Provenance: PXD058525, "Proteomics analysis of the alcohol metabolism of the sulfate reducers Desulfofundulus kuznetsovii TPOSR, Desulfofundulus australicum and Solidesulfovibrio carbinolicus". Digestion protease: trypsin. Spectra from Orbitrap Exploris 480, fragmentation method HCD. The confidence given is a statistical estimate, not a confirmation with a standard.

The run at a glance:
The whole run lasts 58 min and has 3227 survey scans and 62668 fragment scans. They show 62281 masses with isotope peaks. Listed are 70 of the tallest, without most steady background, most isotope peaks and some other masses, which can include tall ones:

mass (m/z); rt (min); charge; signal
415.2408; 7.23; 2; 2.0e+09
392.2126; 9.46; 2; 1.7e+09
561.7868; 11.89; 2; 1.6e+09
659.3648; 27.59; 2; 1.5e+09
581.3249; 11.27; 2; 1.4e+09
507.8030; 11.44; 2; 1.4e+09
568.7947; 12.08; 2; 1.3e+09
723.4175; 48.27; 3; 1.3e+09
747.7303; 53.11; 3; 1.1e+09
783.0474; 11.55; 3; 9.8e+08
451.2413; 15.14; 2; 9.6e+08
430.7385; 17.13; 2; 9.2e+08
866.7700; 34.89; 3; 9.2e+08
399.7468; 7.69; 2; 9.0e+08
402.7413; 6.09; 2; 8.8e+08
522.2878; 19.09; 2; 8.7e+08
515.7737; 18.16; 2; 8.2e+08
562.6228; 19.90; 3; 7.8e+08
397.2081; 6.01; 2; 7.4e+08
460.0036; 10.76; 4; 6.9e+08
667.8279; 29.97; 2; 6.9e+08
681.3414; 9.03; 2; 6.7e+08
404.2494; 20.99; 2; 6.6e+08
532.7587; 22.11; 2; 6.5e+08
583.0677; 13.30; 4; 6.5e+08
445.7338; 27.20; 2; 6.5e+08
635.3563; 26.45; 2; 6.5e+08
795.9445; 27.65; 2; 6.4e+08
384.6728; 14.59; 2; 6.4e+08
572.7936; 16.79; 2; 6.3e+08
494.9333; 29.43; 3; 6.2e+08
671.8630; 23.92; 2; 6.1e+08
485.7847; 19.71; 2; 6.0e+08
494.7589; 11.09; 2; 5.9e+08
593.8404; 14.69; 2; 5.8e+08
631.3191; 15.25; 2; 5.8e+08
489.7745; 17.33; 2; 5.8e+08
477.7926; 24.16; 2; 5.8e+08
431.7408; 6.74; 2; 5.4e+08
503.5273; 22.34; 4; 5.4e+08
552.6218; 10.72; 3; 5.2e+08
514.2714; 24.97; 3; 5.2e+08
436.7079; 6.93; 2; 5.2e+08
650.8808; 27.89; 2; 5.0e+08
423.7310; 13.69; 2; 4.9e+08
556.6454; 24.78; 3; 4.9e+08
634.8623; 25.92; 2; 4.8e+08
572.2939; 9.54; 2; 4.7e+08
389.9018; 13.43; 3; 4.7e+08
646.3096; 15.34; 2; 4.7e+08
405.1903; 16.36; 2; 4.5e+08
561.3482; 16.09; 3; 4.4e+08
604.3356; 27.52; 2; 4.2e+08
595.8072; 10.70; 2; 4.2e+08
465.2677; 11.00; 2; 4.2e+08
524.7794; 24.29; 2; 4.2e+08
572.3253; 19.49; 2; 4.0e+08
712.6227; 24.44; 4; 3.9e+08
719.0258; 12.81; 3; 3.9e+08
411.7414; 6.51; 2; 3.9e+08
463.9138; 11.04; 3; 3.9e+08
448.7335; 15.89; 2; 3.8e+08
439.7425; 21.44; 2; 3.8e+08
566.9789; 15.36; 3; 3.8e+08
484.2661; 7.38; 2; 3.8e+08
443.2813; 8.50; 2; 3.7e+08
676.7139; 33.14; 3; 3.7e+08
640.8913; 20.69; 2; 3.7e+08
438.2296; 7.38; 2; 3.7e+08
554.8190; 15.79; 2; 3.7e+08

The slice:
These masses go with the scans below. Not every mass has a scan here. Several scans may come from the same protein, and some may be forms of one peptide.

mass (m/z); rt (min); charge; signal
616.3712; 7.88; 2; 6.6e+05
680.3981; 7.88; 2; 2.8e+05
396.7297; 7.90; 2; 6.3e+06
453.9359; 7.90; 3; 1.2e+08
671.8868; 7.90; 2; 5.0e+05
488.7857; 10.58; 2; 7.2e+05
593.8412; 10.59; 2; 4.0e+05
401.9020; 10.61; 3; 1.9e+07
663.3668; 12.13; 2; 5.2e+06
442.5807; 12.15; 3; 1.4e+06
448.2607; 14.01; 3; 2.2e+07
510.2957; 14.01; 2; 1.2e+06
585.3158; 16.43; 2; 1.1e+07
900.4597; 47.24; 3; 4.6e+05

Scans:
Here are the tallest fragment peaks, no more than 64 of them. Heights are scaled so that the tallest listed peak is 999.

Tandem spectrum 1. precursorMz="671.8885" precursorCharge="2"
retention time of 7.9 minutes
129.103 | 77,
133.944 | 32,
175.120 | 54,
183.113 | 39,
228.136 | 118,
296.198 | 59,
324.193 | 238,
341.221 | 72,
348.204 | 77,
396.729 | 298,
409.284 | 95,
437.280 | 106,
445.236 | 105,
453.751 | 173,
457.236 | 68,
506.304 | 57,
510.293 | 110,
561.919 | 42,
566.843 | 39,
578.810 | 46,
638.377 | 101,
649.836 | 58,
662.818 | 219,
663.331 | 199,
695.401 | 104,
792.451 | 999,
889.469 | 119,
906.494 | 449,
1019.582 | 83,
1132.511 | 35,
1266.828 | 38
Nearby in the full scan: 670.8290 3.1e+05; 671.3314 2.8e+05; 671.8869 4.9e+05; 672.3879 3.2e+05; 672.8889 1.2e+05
Peaks accounted for:
y1+ 175.12
y5+ 638.38
y6+ 695.40
y6++ 348.20
y7+ 792.45
y7++ 396.73
y8+ 906.49
y8++ 453.75
y9+ 1019.58
y9++ 510.29
b3+ 324.19
b4+ 437.28
y8-NH3+ 889.47
y8-NH3++ 445.24
a2+ 183.11
a3+ 296.20
a4+ 409.28
internal IN 228.14
internal IIN 341.22
First choice: (pyro)-QVIINPGPTHKR
Assignment confidence: confident, 99%

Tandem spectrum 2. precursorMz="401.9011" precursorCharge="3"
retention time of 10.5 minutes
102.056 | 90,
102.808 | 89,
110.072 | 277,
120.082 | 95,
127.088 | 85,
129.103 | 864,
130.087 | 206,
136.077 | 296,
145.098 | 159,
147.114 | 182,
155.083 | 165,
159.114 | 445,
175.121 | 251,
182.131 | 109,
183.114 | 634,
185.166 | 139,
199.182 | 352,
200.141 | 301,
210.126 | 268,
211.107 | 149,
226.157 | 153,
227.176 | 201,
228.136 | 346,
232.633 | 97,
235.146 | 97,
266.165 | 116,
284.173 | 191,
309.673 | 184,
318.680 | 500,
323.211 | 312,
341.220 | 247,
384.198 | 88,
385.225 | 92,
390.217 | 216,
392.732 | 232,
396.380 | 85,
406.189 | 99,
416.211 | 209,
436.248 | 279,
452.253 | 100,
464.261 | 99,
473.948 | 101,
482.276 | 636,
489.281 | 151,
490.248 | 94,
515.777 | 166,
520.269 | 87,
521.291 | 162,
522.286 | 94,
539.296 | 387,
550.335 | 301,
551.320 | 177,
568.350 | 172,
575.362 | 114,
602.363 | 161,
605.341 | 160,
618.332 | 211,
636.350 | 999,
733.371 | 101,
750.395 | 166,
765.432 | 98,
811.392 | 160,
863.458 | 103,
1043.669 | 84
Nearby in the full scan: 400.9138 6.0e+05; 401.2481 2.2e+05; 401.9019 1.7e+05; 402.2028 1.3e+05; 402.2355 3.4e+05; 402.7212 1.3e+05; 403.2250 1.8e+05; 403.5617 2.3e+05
Peaks accounted for:
y1+ 147.11
y2+ 284.17
y3+ 385.23
y4+ 482.28
y5+ 539.30
y6+ 636.35
y6++ 318.68
y7+ 750.40
b2+ 228.14
b3+ 341.22
b5+ 568.35
y1-H2O+ 129.10
y1-NH3+ 130.09
y2-H2O+ 266.17
y4-H2O+ 464.26
y4-H2O++ 232.63
y5-H2O+ 521.29
y6-H2O++ 309.67
y7-NH3+ 733.37
b2-H2O+ 210.13
b2-NH3+ 211.11
b3-H2O+ 323.21
b5-H2O+ 550.34
b5-NH3+ 551.32
a2+ 200.14
internal PG-CO 127.09
internal PG 155.08
internal II-CO 199.18
internal II 227.18
immonium H 110.07
First choice: QVIINPGPTHK
Assignment confidence: confident, 99%

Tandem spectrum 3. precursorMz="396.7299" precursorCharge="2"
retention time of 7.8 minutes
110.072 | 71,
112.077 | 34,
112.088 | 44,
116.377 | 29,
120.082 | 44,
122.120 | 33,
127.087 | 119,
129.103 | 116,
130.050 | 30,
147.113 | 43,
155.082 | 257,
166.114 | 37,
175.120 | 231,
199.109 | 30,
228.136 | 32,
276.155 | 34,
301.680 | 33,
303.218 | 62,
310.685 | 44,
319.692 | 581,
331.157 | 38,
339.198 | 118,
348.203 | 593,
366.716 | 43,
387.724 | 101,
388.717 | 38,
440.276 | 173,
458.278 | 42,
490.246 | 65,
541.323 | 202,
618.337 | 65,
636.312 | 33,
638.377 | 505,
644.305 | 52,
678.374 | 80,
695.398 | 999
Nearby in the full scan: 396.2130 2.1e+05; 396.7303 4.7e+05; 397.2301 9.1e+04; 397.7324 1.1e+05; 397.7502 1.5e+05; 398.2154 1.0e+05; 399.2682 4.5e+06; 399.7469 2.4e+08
Against scan 1, the neutral mass is about 550.32 Da lighter. The two peak together, so the shorter may have broken off the longer in the ion source. Recurring here: that scan's y1+, y5+, y6+ and y6++.
Peaks accounted for:
y1+ 175.12
y2+ 303.22
y3+ 440.28
y4+ 541.32
y5+ 638.38
y5++ 319.69
y6+ 695.40
y6++ 348.20
b2+ 155.08
b5+ 490.25
b6+ 618.34
y5-H2O++ 310.69
y6-NH3+ 678.37
y6-H2O++ 339.20
a2+ 127.09
precursor-H2O++ 387.72
internal PT 199.11
immonium H 110.07
immonium R-NH3 112.09
First choice: PGPTHKR
Assignment confidence: confident, 99%

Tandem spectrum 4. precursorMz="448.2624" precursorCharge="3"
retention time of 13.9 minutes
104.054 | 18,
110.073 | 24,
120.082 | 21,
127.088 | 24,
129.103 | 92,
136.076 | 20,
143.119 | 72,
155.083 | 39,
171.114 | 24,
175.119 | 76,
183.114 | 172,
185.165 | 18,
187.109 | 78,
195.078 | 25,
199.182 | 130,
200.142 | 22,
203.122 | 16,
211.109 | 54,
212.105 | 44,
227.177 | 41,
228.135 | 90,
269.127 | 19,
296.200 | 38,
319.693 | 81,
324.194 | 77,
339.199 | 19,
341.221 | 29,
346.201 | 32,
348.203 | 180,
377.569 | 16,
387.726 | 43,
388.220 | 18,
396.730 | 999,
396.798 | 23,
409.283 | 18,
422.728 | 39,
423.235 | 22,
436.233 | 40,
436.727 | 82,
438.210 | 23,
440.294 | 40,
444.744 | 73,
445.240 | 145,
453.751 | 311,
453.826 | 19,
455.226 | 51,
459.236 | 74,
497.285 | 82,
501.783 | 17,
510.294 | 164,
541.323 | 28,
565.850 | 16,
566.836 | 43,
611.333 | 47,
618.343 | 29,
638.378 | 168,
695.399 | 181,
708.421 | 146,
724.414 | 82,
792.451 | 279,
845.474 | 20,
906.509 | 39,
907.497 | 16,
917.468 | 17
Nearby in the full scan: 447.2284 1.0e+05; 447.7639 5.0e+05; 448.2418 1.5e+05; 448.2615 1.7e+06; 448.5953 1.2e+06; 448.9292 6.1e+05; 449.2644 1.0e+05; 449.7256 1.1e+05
The same neutral mass as scan 1, in a different charge state, but 6 min later. The peaks in common include scan 1's y1+, y5+, y6+, y6++, y7+, y7++, y8++ and y9++.
Peaks accounted for:
y1+ 175.12
y4+ 541.32
y5+ 638.38
y5++ 319.69
y6+ 695.40
y6++ 348.20
y7+ 792.45
y7++ 396.73
y8++ 453.75
y9++ 510.29
y10++ 566.84
b2+ 211.11
b3+ 324.19
y6-H2O++ 339.20
y7-H2O++ 387.73
y7-NH3++ 388.22
y8-H2O++ 444.74
y8-NH3++ 445.24
y9-NH3++ 501.78
a2+ 183.11
a3+ 296.20
internal PG-CO 127.09
internal PG 155.08
internal II-CO 199.18
internal IN-CO 200.14
internal NP 212.11
internal II 227.18
internal IN 228.14
internal NPG 269.13
internal IIN 341.22
internal PGPTHK 618.34
immonium H 110.07
First choice: (pyro)-QVIINPGPTHKR
Assignment confidence: confident, 99%
Probable second peptide in the scan: GLIRPGGGPA (2+, m/z 447.76): b2+ 171.11, y2+ 187.11, y6+ 455.23, y7+ 611.33, b8+ 708.42, y8+ 724.41

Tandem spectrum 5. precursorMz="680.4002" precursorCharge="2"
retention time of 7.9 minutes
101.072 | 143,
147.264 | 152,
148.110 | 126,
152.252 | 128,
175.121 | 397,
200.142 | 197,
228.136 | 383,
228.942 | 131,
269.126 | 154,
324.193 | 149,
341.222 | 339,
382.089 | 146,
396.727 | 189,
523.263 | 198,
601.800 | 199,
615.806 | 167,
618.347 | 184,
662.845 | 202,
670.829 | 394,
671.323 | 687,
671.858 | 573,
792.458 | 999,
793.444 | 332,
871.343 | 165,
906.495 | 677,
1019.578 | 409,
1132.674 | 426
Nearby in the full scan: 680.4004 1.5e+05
Against scan 4, this peptide measures about 17.02 Da heavier. The peaks in common include that scan's y1+, y7+ and y7++. Moved by the same mass: scan 4's b2+ to 228.14, b3+ to 341.22.
Peaks accounted for:
y1+ 175.12
y7+ 792.46
y7++ 396.73
y8+ 906.50
y9+ 1019.58
y10+ 1132.67
b2+ 228.14
b3+ 341.22
b3-NH3+ 324.19
a1+ 101.07
a2+ 200.14
internal NPG 269.13
First choice: QVIINPGPTHKR
Assignment confidence: fairly confident, 90%

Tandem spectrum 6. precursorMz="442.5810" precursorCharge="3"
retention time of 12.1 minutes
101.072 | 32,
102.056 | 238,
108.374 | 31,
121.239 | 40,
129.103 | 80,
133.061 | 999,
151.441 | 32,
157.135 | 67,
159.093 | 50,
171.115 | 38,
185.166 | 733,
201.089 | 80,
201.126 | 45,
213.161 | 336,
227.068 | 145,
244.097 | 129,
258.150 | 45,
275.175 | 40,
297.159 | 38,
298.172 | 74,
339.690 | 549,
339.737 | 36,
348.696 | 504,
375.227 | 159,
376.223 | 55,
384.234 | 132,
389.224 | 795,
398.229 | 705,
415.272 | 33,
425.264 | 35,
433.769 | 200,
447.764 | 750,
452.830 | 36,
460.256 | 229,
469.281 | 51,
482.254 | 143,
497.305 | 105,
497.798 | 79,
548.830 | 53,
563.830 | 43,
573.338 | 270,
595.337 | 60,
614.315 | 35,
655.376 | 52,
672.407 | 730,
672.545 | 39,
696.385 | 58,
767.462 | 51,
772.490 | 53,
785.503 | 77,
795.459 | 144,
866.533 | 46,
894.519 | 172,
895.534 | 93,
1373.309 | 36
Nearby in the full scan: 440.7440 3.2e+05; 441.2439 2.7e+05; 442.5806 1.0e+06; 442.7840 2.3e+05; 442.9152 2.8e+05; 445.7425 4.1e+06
Peaks accounted for:
y1+ 133.06
b4+ 482.25
b5+ 595.34
b5++ 298.17
b6+ 696.39
b6++ 348.70
b7+ 795.46
b7++ 398.23
b8+ 894.52
b8++ 447.76
b9++ 497.31
y2-H2O+ 244.10
b6-H2O++ 339.69
b7-H2O++ 389.22
a7+ 767.46
a8+ 866.53
internal VA 171.12
internal AE 201.09
internal TV 201.13
immonium E 102.06
First choice: RTSHITVVVAEN
Assignment confidence: confident, 99%

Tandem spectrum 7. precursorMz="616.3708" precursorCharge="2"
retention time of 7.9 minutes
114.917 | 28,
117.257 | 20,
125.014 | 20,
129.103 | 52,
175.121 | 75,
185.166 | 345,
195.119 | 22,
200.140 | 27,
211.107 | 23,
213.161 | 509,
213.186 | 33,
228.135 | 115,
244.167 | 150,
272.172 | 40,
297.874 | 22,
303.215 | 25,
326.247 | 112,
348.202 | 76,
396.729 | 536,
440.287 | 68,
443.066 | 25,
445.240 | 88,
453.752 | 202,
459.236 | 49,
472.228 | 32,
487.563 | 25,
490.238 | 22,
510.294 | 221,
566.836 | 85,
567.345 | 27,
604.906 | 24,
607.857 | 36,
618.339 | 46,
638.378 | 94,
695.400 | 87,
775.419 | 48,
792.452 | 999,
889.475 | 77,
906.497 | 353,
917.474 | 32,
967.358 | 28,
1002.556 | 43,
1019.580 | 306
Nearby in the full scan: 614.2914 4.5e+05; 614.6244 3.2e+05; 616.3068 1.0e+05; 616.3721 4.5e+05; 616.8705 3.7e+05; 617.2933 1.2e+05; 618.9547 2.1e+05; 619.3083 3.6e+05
Against scan 5, this peptide measures about 128.06 Da lighter. The two peak together, so the shorter may have broken off the longer in the ion source. Shared peaks include that scan's y1+, y7++, y8+ and y9+. Moved by the same mass: that scan's b3+ to 213.16 (b2+ here).
Peaks accounted for:
y1+ 175.12
y2+ 303.22
y5+ 638.38
y6+ 695.40
y6++ 348.20
y7++ 396.73
y8+ 906.50
y8++ 453.75
y9+ 1019.58
y9++ 510.29
y10++ 566.84
b2+ 213.16
b3+ 326.25
b4+ 440.29
y7-NH3+ 775.42
y8-NH3+ 889.48
y8-NH3++ 445.24
y9-NH3+ 1002.56
a2+ 185.17
precursor-NH3++ 607.86
internal IN-CO 200.14
internal IN 228.14
internal PGPTHK 618.34
First choice: VIINPGPTHKR
Assignment confidence: confident, 99%

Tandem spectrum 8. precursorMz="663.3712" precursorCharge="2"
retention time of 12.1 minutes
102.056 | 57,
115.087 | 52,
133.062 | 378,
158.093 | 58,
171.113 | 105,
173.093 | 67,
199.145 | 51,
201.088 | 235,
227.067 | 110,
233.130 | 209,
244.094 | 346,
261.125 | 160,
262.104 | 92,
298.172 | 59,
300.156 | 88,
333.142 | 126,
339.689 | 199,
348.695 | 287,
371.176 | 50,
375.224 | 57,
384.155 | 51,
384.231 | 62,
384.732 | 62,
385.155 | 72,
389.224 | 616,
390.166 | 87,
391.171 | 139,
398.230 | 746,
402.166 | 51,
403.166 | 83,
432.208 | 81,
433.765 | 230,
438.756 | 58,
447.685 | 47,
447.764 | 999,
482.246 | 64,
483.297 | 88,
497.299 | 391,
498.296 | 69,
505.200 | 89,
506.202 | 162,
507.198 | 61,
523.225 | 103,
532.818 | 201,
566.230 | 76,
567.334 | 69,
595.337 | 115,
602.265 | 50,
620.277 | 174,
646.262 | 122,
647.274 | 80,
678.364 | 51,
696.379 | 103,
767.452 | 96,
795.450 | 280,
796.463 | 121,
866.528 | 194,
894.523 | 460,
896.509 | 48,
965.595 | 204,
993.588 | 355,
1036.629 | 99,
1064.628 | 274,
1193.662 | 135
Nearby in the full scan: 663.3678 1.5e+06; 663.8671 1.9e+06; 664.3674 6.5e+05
The same neutral mass as scan 6, at another charge and at about the same time. Shared peaks include scan 6's b6+, b6++, b7+, b7++, b8+, b8++, b9++ and y1+.
Peaks accounted for:
y1+ 133.06
y2+ 262.10
y3+ 333.14
y4+ 432.21
b4+ 482.25
b5+ 595.34
b6+ 696.38
b6++ 348.70
b7+ 795.45
b7++ 398.23
b8+ 894.52
b8++ 447.76
b9+ 993.59
b9++ 497.30
b10+ 1064.63
b10++ 532.82
b11+ 1193.66
y2-H2O+ 244.09
b6-H2O+ 678.36
b6-H2O++ 339.69
b7-H2O++ 389.22
b8-H2O++ 438.76
a7+ 767.45
a8+ 866.53
a9+ 965.60
a10+ 1036.63
internal VA 171.11
internal AE-CO 173.09
internal VV 199.15
internal AE 201.09
internal VAE 300.16
immonium E 102.06
First choice: RTSHITVVVAEN
Assignment confidence: fairly confident, 90%

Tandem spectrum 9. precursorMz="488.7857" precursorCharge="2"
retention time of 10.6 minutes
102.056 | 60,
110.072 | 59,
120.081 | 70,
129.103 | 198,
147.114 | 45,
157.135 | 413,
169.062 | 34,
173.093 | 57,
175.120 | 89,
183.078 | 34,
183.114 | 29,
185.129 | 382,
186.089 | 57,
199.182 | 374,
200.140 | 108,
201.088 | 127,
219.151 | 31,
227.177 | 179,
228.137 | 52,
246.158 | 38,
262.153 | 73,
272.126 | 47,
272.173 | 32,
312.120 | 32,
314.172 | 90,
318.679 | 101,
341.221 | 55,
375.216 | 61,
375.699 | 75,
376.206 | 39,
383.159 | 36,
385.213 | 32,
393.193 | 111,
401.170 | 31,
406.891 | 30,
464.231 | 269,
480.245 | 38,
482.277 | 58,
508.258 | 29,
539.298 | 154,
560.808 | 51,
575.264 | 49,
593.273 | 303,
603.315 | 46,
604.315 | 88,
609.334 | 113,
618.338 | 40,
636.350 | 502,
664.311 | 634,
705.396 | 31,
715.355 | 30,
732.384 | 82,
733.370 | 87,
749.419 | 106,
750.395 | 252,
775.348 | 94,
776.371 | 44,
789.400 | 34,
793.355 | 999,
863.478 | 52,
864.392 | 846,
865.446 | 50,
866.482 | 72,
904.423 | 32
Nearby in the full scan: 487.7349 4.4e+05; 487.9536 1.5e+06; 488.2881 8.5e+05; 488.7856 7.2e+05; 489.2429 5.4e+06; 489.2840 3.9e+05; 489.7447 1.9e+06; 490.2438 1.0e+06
Relative to scan 2, this peptide measures about 227.12 Da lighter. Recurring here: scan 2's y1+, y4+, y5+, y6+, y6++ and y7+. Shifted by that mass: that scan's b5+ to 341.22 (b3+ here).
Peaks accounted for:
y1+ 147.11
y4+ 482.28
y5+ 539.30
y6+ 636.35
y6++ 318.68
y7+ 750.40
y7++ 375.70
y8+ 863.48
b2+ 227.18
b3+ 341.22
y1-H2O+ 129.10
y6-H2O+ 618.34
y7-H2O+ 732.38
y7-NH3+ 733.37
a2+ 199.18
internal GPTH 393.19
immonium H 110.07
First choice: IINPGPTHK
Assignment confidence: confident, 99%

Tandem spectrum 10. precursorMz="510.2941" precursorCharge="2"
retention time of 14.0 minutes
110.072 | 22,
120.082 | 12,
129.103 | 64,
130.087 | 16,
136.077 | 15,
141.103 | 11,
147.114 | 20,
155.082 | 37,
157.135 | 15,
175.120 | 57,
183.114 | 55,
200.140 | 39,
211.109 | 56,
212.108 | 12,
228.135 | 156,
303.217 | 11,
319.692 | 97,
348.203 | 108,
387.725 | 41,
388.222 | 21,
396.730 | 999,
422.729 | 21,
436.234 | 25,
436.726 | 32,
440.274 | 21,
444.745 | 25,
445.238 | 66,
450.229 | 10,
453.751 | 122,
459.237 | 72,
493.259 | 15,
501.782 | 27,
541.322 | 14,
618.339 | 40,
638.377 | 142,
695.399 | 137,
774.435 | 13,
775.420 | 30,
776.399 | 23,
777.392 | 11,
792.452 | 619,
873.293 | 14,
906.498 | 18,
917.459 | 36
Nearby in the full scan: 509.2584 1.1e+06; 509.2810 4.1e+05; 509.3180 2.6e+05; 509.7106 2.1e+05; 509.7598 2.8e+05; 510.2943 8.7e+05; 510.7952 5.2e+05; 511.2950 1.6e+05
Relative to scan 7, this peptide measures about 212.15 Da lighter. Recurring here: that scan's y1+, y2+, y5+, y6+, y6++, y7++, y8+ and y8++. Shifted by that mass: that scan's b4+ to 228.14 (b2+ here).
Peaks accounted for:
y1+ 175.12
y2+ 303.22
y3+ 440.27
y4+ 541.32
y5+ 638.38
y5++ 319.69
y6+ 695.40
y6++ 348.20
y7+ 792.45
y7++ 396.73
y8+ 906.50
y8++ 453.75
b2+ 228.14
y7-H2O+ 774.44
y7-NH3+ 775.42
y7-H2O++ 387.73
y8-H2O++ 444.75
y8-NH3++ 445.24
b2-NH3+ 211.11
a2+ 200.14
precursor-NH3++ 501.78
internal PG 155.08
internal PGPTHK 618.34
immonium H 110.07
First choice: INPGPTHKR
Assignment confidence: confident, 99%

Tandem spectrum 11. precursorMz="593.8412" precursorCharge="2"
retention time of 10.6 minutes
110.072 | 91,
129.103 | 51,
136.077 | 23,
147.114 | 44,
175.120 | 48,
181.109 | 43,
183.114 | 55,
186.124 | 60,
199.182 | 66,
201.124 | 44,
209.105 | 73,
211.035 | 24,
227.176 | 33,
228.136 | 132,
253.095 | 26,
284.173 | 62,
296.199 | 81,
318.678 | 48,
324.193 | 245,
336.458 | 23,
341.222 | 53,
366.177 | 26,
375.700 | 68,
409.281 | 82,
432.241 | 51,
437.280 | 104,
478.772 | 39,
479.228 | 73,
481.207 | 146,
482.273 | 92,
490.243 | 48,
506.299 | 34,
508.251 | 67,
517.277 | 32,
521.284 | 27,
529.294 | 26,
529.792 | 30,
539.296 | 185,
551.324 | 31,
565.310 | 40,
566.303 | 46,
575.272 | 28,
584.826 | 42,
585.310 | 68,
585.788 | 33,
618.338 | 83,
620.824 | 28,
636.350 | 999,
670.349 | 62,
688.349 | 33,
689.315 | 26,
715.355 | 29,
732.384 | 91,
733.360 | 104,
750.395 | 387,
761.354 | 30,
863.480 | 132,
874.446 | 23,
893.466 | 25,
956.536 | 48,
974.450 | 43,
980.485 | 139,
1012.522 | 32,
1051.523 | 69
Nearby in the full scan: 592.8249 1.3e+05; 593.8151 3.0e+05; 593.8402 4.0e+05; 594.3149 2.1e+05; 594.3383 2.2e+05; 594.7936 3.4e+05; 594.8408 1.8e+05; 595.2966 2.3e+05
Relative to scan 2, the neutral mass is about 17.01 Da lighter. Shared peaks include scan 2's y1+, y2+, y4+, y5+, y6+, y6++ and y7+. Shifted by that mass: that scan's b5+ to 551.32.
Peaks accounted for:
y1+ 147.11
y2+ 284.17
y4+ 482.27
y5+ 539.30
y6+ 636.35
y6++ 318.68
y7+ 750.40
y7++ 375.70
y8+ 863.48
y8++ 432.24
b3+ 324.19
b4+ 437.28
b5+ 551.32
y1-H2O+ 129.10
y5-H2O+ 521.28
y6-H2O+ 618.34
y7-H2O+ 732.38
y7-NH3+ 733.36
a2+ 183.11
a3+ 296.20
a4+ 409.28
precursor-H2O++ 584.83
internal II-CO 199.18
internal II 227.18
internal IN 228.14
internal IIN 341.22
internal NPGP 366.18
internal PGPTH 490.24
immonium H 110.07
First choice: (pyro)-QVIINPGPTHK
Assignment confidence: fairly confident, 90%

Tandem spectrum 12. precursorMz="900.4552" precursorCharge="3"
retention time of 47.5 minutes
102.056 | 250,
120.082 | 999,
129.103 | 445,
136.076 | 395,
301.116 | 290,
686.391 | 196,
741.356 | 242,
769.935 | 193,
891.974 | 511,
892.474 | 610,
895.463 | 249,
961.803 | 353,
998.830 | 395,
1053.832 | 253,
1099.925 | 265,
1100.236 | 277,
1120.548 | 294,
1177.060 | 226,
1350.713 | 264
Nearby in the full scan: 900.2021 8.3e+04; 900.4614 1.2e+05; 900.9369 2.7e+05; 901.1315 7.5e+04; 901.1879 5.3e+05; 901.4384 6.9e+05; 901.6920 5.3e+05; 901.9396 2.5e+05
Peaks accounted for: -
First choice: unidentified

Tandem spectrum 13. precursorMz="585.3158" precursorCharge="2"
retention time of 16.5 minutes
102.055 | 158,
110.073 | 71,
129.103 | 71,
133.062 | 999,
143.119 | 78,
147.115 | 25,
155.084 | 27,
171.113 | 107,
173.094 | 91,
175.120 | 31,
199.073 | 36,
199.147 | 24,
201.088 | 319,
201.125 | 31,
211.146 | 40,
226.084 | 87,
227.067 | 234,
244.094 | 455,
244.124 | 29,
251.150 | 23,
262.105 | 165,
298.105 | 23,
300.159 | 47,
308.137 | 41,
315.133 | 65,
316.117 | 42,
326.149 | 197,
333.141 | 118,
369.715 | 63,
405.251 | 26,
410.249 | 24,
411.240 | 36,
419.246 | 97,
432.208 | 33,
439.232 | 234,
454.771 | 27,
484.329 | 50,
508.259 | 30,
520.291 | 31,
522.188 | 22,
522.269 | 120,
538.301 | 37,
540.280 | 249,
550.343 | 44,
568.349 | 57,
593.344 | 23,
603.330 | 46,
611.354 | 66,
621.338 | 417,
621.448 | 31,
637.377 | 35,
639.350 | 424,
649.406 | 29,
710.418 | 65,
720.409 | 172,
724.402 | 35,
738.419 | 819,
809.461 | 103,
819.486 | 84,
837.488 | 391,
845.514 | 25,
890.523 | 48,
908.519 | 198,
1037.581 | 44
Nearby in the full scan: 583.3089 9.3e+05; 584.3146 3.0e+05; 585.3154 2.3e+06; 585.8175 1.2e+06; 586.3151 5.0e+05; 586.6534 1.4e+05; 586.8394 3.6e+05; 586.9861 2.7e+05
Against scan 6, this peptide measures about 156.10 Da lighter. The peaks in common include that scan's y1+. Moved by the same mass: that scan's b4+ to 326.15 (b3+ here), b5+ to 439.23 (b4+ here), b6+ to 540.28 (b5+ here), b7+ to 639.35 (b6+ here), b8+ to 738.42 (b7+ here).
Peaks accounted for:
y1+ 133.06
y2+ 262.11
y3+ 333.14
y4+ 432.21
b3+ 326.15
b4+ 439.23
b5+ 540.28
b6+ 639.35
b7+ 738.42
b7++ 369.72
b8+ 837.49
b8++ 419.25
b9+ 908.52
b9++ 454.77
b10+ 1037.58
y2-H2O+ 244.09
y3-H2O+ 315.13
y3-NH3+ 316.12
b3-H2O+ 308.14
b5-H2O+ 522.27
b6-H2O+ 621.34
b7-H2O+ 720.41
b8-H2O+ 819.49
b8-H2O++ 410.25
b9-H2O+ 890.52
a4+ 411.24
a6+ 611.35
internal VA-CO 143.12
internal VA 171.11
internal AE-CO 173.09
internal VV 199.15
internal AE 201.09
internal TV 201.13
internal HI 251.15
internal VAE 300.16
immonium E 102.06
immonium H 110.07
First choice: TSHITVVVAEN
Assignment confidence: confident, 99%

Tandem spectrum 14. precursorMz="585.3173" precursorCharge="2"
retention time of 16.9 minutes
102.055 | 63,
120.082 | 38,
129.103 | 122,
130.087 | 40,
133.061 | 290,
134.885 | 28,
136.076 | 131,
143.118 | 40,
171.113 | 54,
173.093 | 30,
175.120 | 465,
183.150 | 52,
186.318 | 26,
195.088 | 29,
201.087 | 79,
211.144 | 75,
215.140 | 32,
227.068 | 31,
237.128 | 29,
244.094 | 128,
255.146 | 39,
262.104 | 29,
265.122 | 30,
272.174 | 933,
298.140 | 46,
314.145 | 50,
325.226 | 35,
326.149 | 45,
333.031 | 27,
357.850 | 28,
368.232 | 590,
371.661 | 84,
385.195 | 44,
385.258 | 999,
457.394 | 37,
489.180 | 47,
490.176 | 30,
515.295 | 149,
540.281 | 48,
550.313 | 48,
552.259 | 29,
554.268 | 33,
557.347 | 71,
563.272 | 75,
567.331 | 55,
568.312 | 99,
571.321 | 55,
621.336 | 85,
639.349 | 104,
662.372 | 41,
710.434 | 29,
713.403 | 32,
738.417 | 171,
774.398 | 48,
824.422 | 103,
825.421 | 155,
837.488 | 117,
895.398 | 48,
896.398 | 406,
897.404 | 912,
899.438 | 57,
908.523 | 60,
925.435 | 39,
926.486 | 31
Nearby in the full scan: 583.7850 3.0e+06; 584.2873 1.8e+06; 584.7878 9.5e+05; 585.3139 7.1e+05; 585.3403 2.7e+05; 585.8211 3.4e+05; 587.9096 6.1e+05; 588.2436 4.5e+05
Same precursor as scan 13 and at about the same time. Shared peaks include scan 13's b3+, b5+, b6+, b7+, b8+, b9+, y1+ and y2+.
Peaks accounted for:
y1+ 133.06
y2+ 262.10
b3+ 326.15
b5+ 540.28
b6+ 639.35
b7+ 738.42
b8+ 837.49
b9+ 908.52
y2-H2O+ 244.09
b6-H2O+ 621.34
immonium E 102.06
First choice: TSHITVVVAEN
Assignment confidence: fairly confident, 90%

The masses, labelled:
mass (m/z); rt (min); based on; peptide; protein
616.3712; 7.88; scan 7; VIINPGPTHKR; rplV
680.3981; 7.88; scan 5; QVIINPGPTHKR; rplV
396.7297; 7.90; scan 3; PGPTHKR; rplV
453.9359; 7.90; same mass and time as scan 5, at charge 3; QVIINPGPTHKR; rplV
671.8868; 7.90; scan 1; (pyro)-QVIINPGPTHKR; rplV
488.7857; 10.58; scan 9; IINPGPTHK; rplV
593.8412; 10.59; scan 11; (pyro)-QVIINPGPTHK; rplV
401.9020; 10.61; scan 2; QVIINPGPTHK; rplV
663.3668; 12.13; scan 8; RTSHITVVVAEN; rplV
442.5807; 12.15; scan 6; RTSHITVVVAEN; rplV
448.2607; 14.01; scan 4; (pyro)-QVIINPGPTHKR; rplV
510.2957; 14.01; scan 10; INPGPTHKR; rplV
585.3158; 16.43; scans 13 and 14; TSHITVVVAEN; rplV
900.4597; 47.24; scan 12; unknown; -

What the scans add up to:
- Scans 1, 2, 3, 4, 5, 6, 7, 8, 9, 10, 11, 13 and 14: 8 peptides of Large ribosomal subunit protein uL22 (rplV, A0A4P6HSR6, Solidesulfovibrio carbinolicus). These scans cover residues 73-84 and 99-110 of its 110 residues.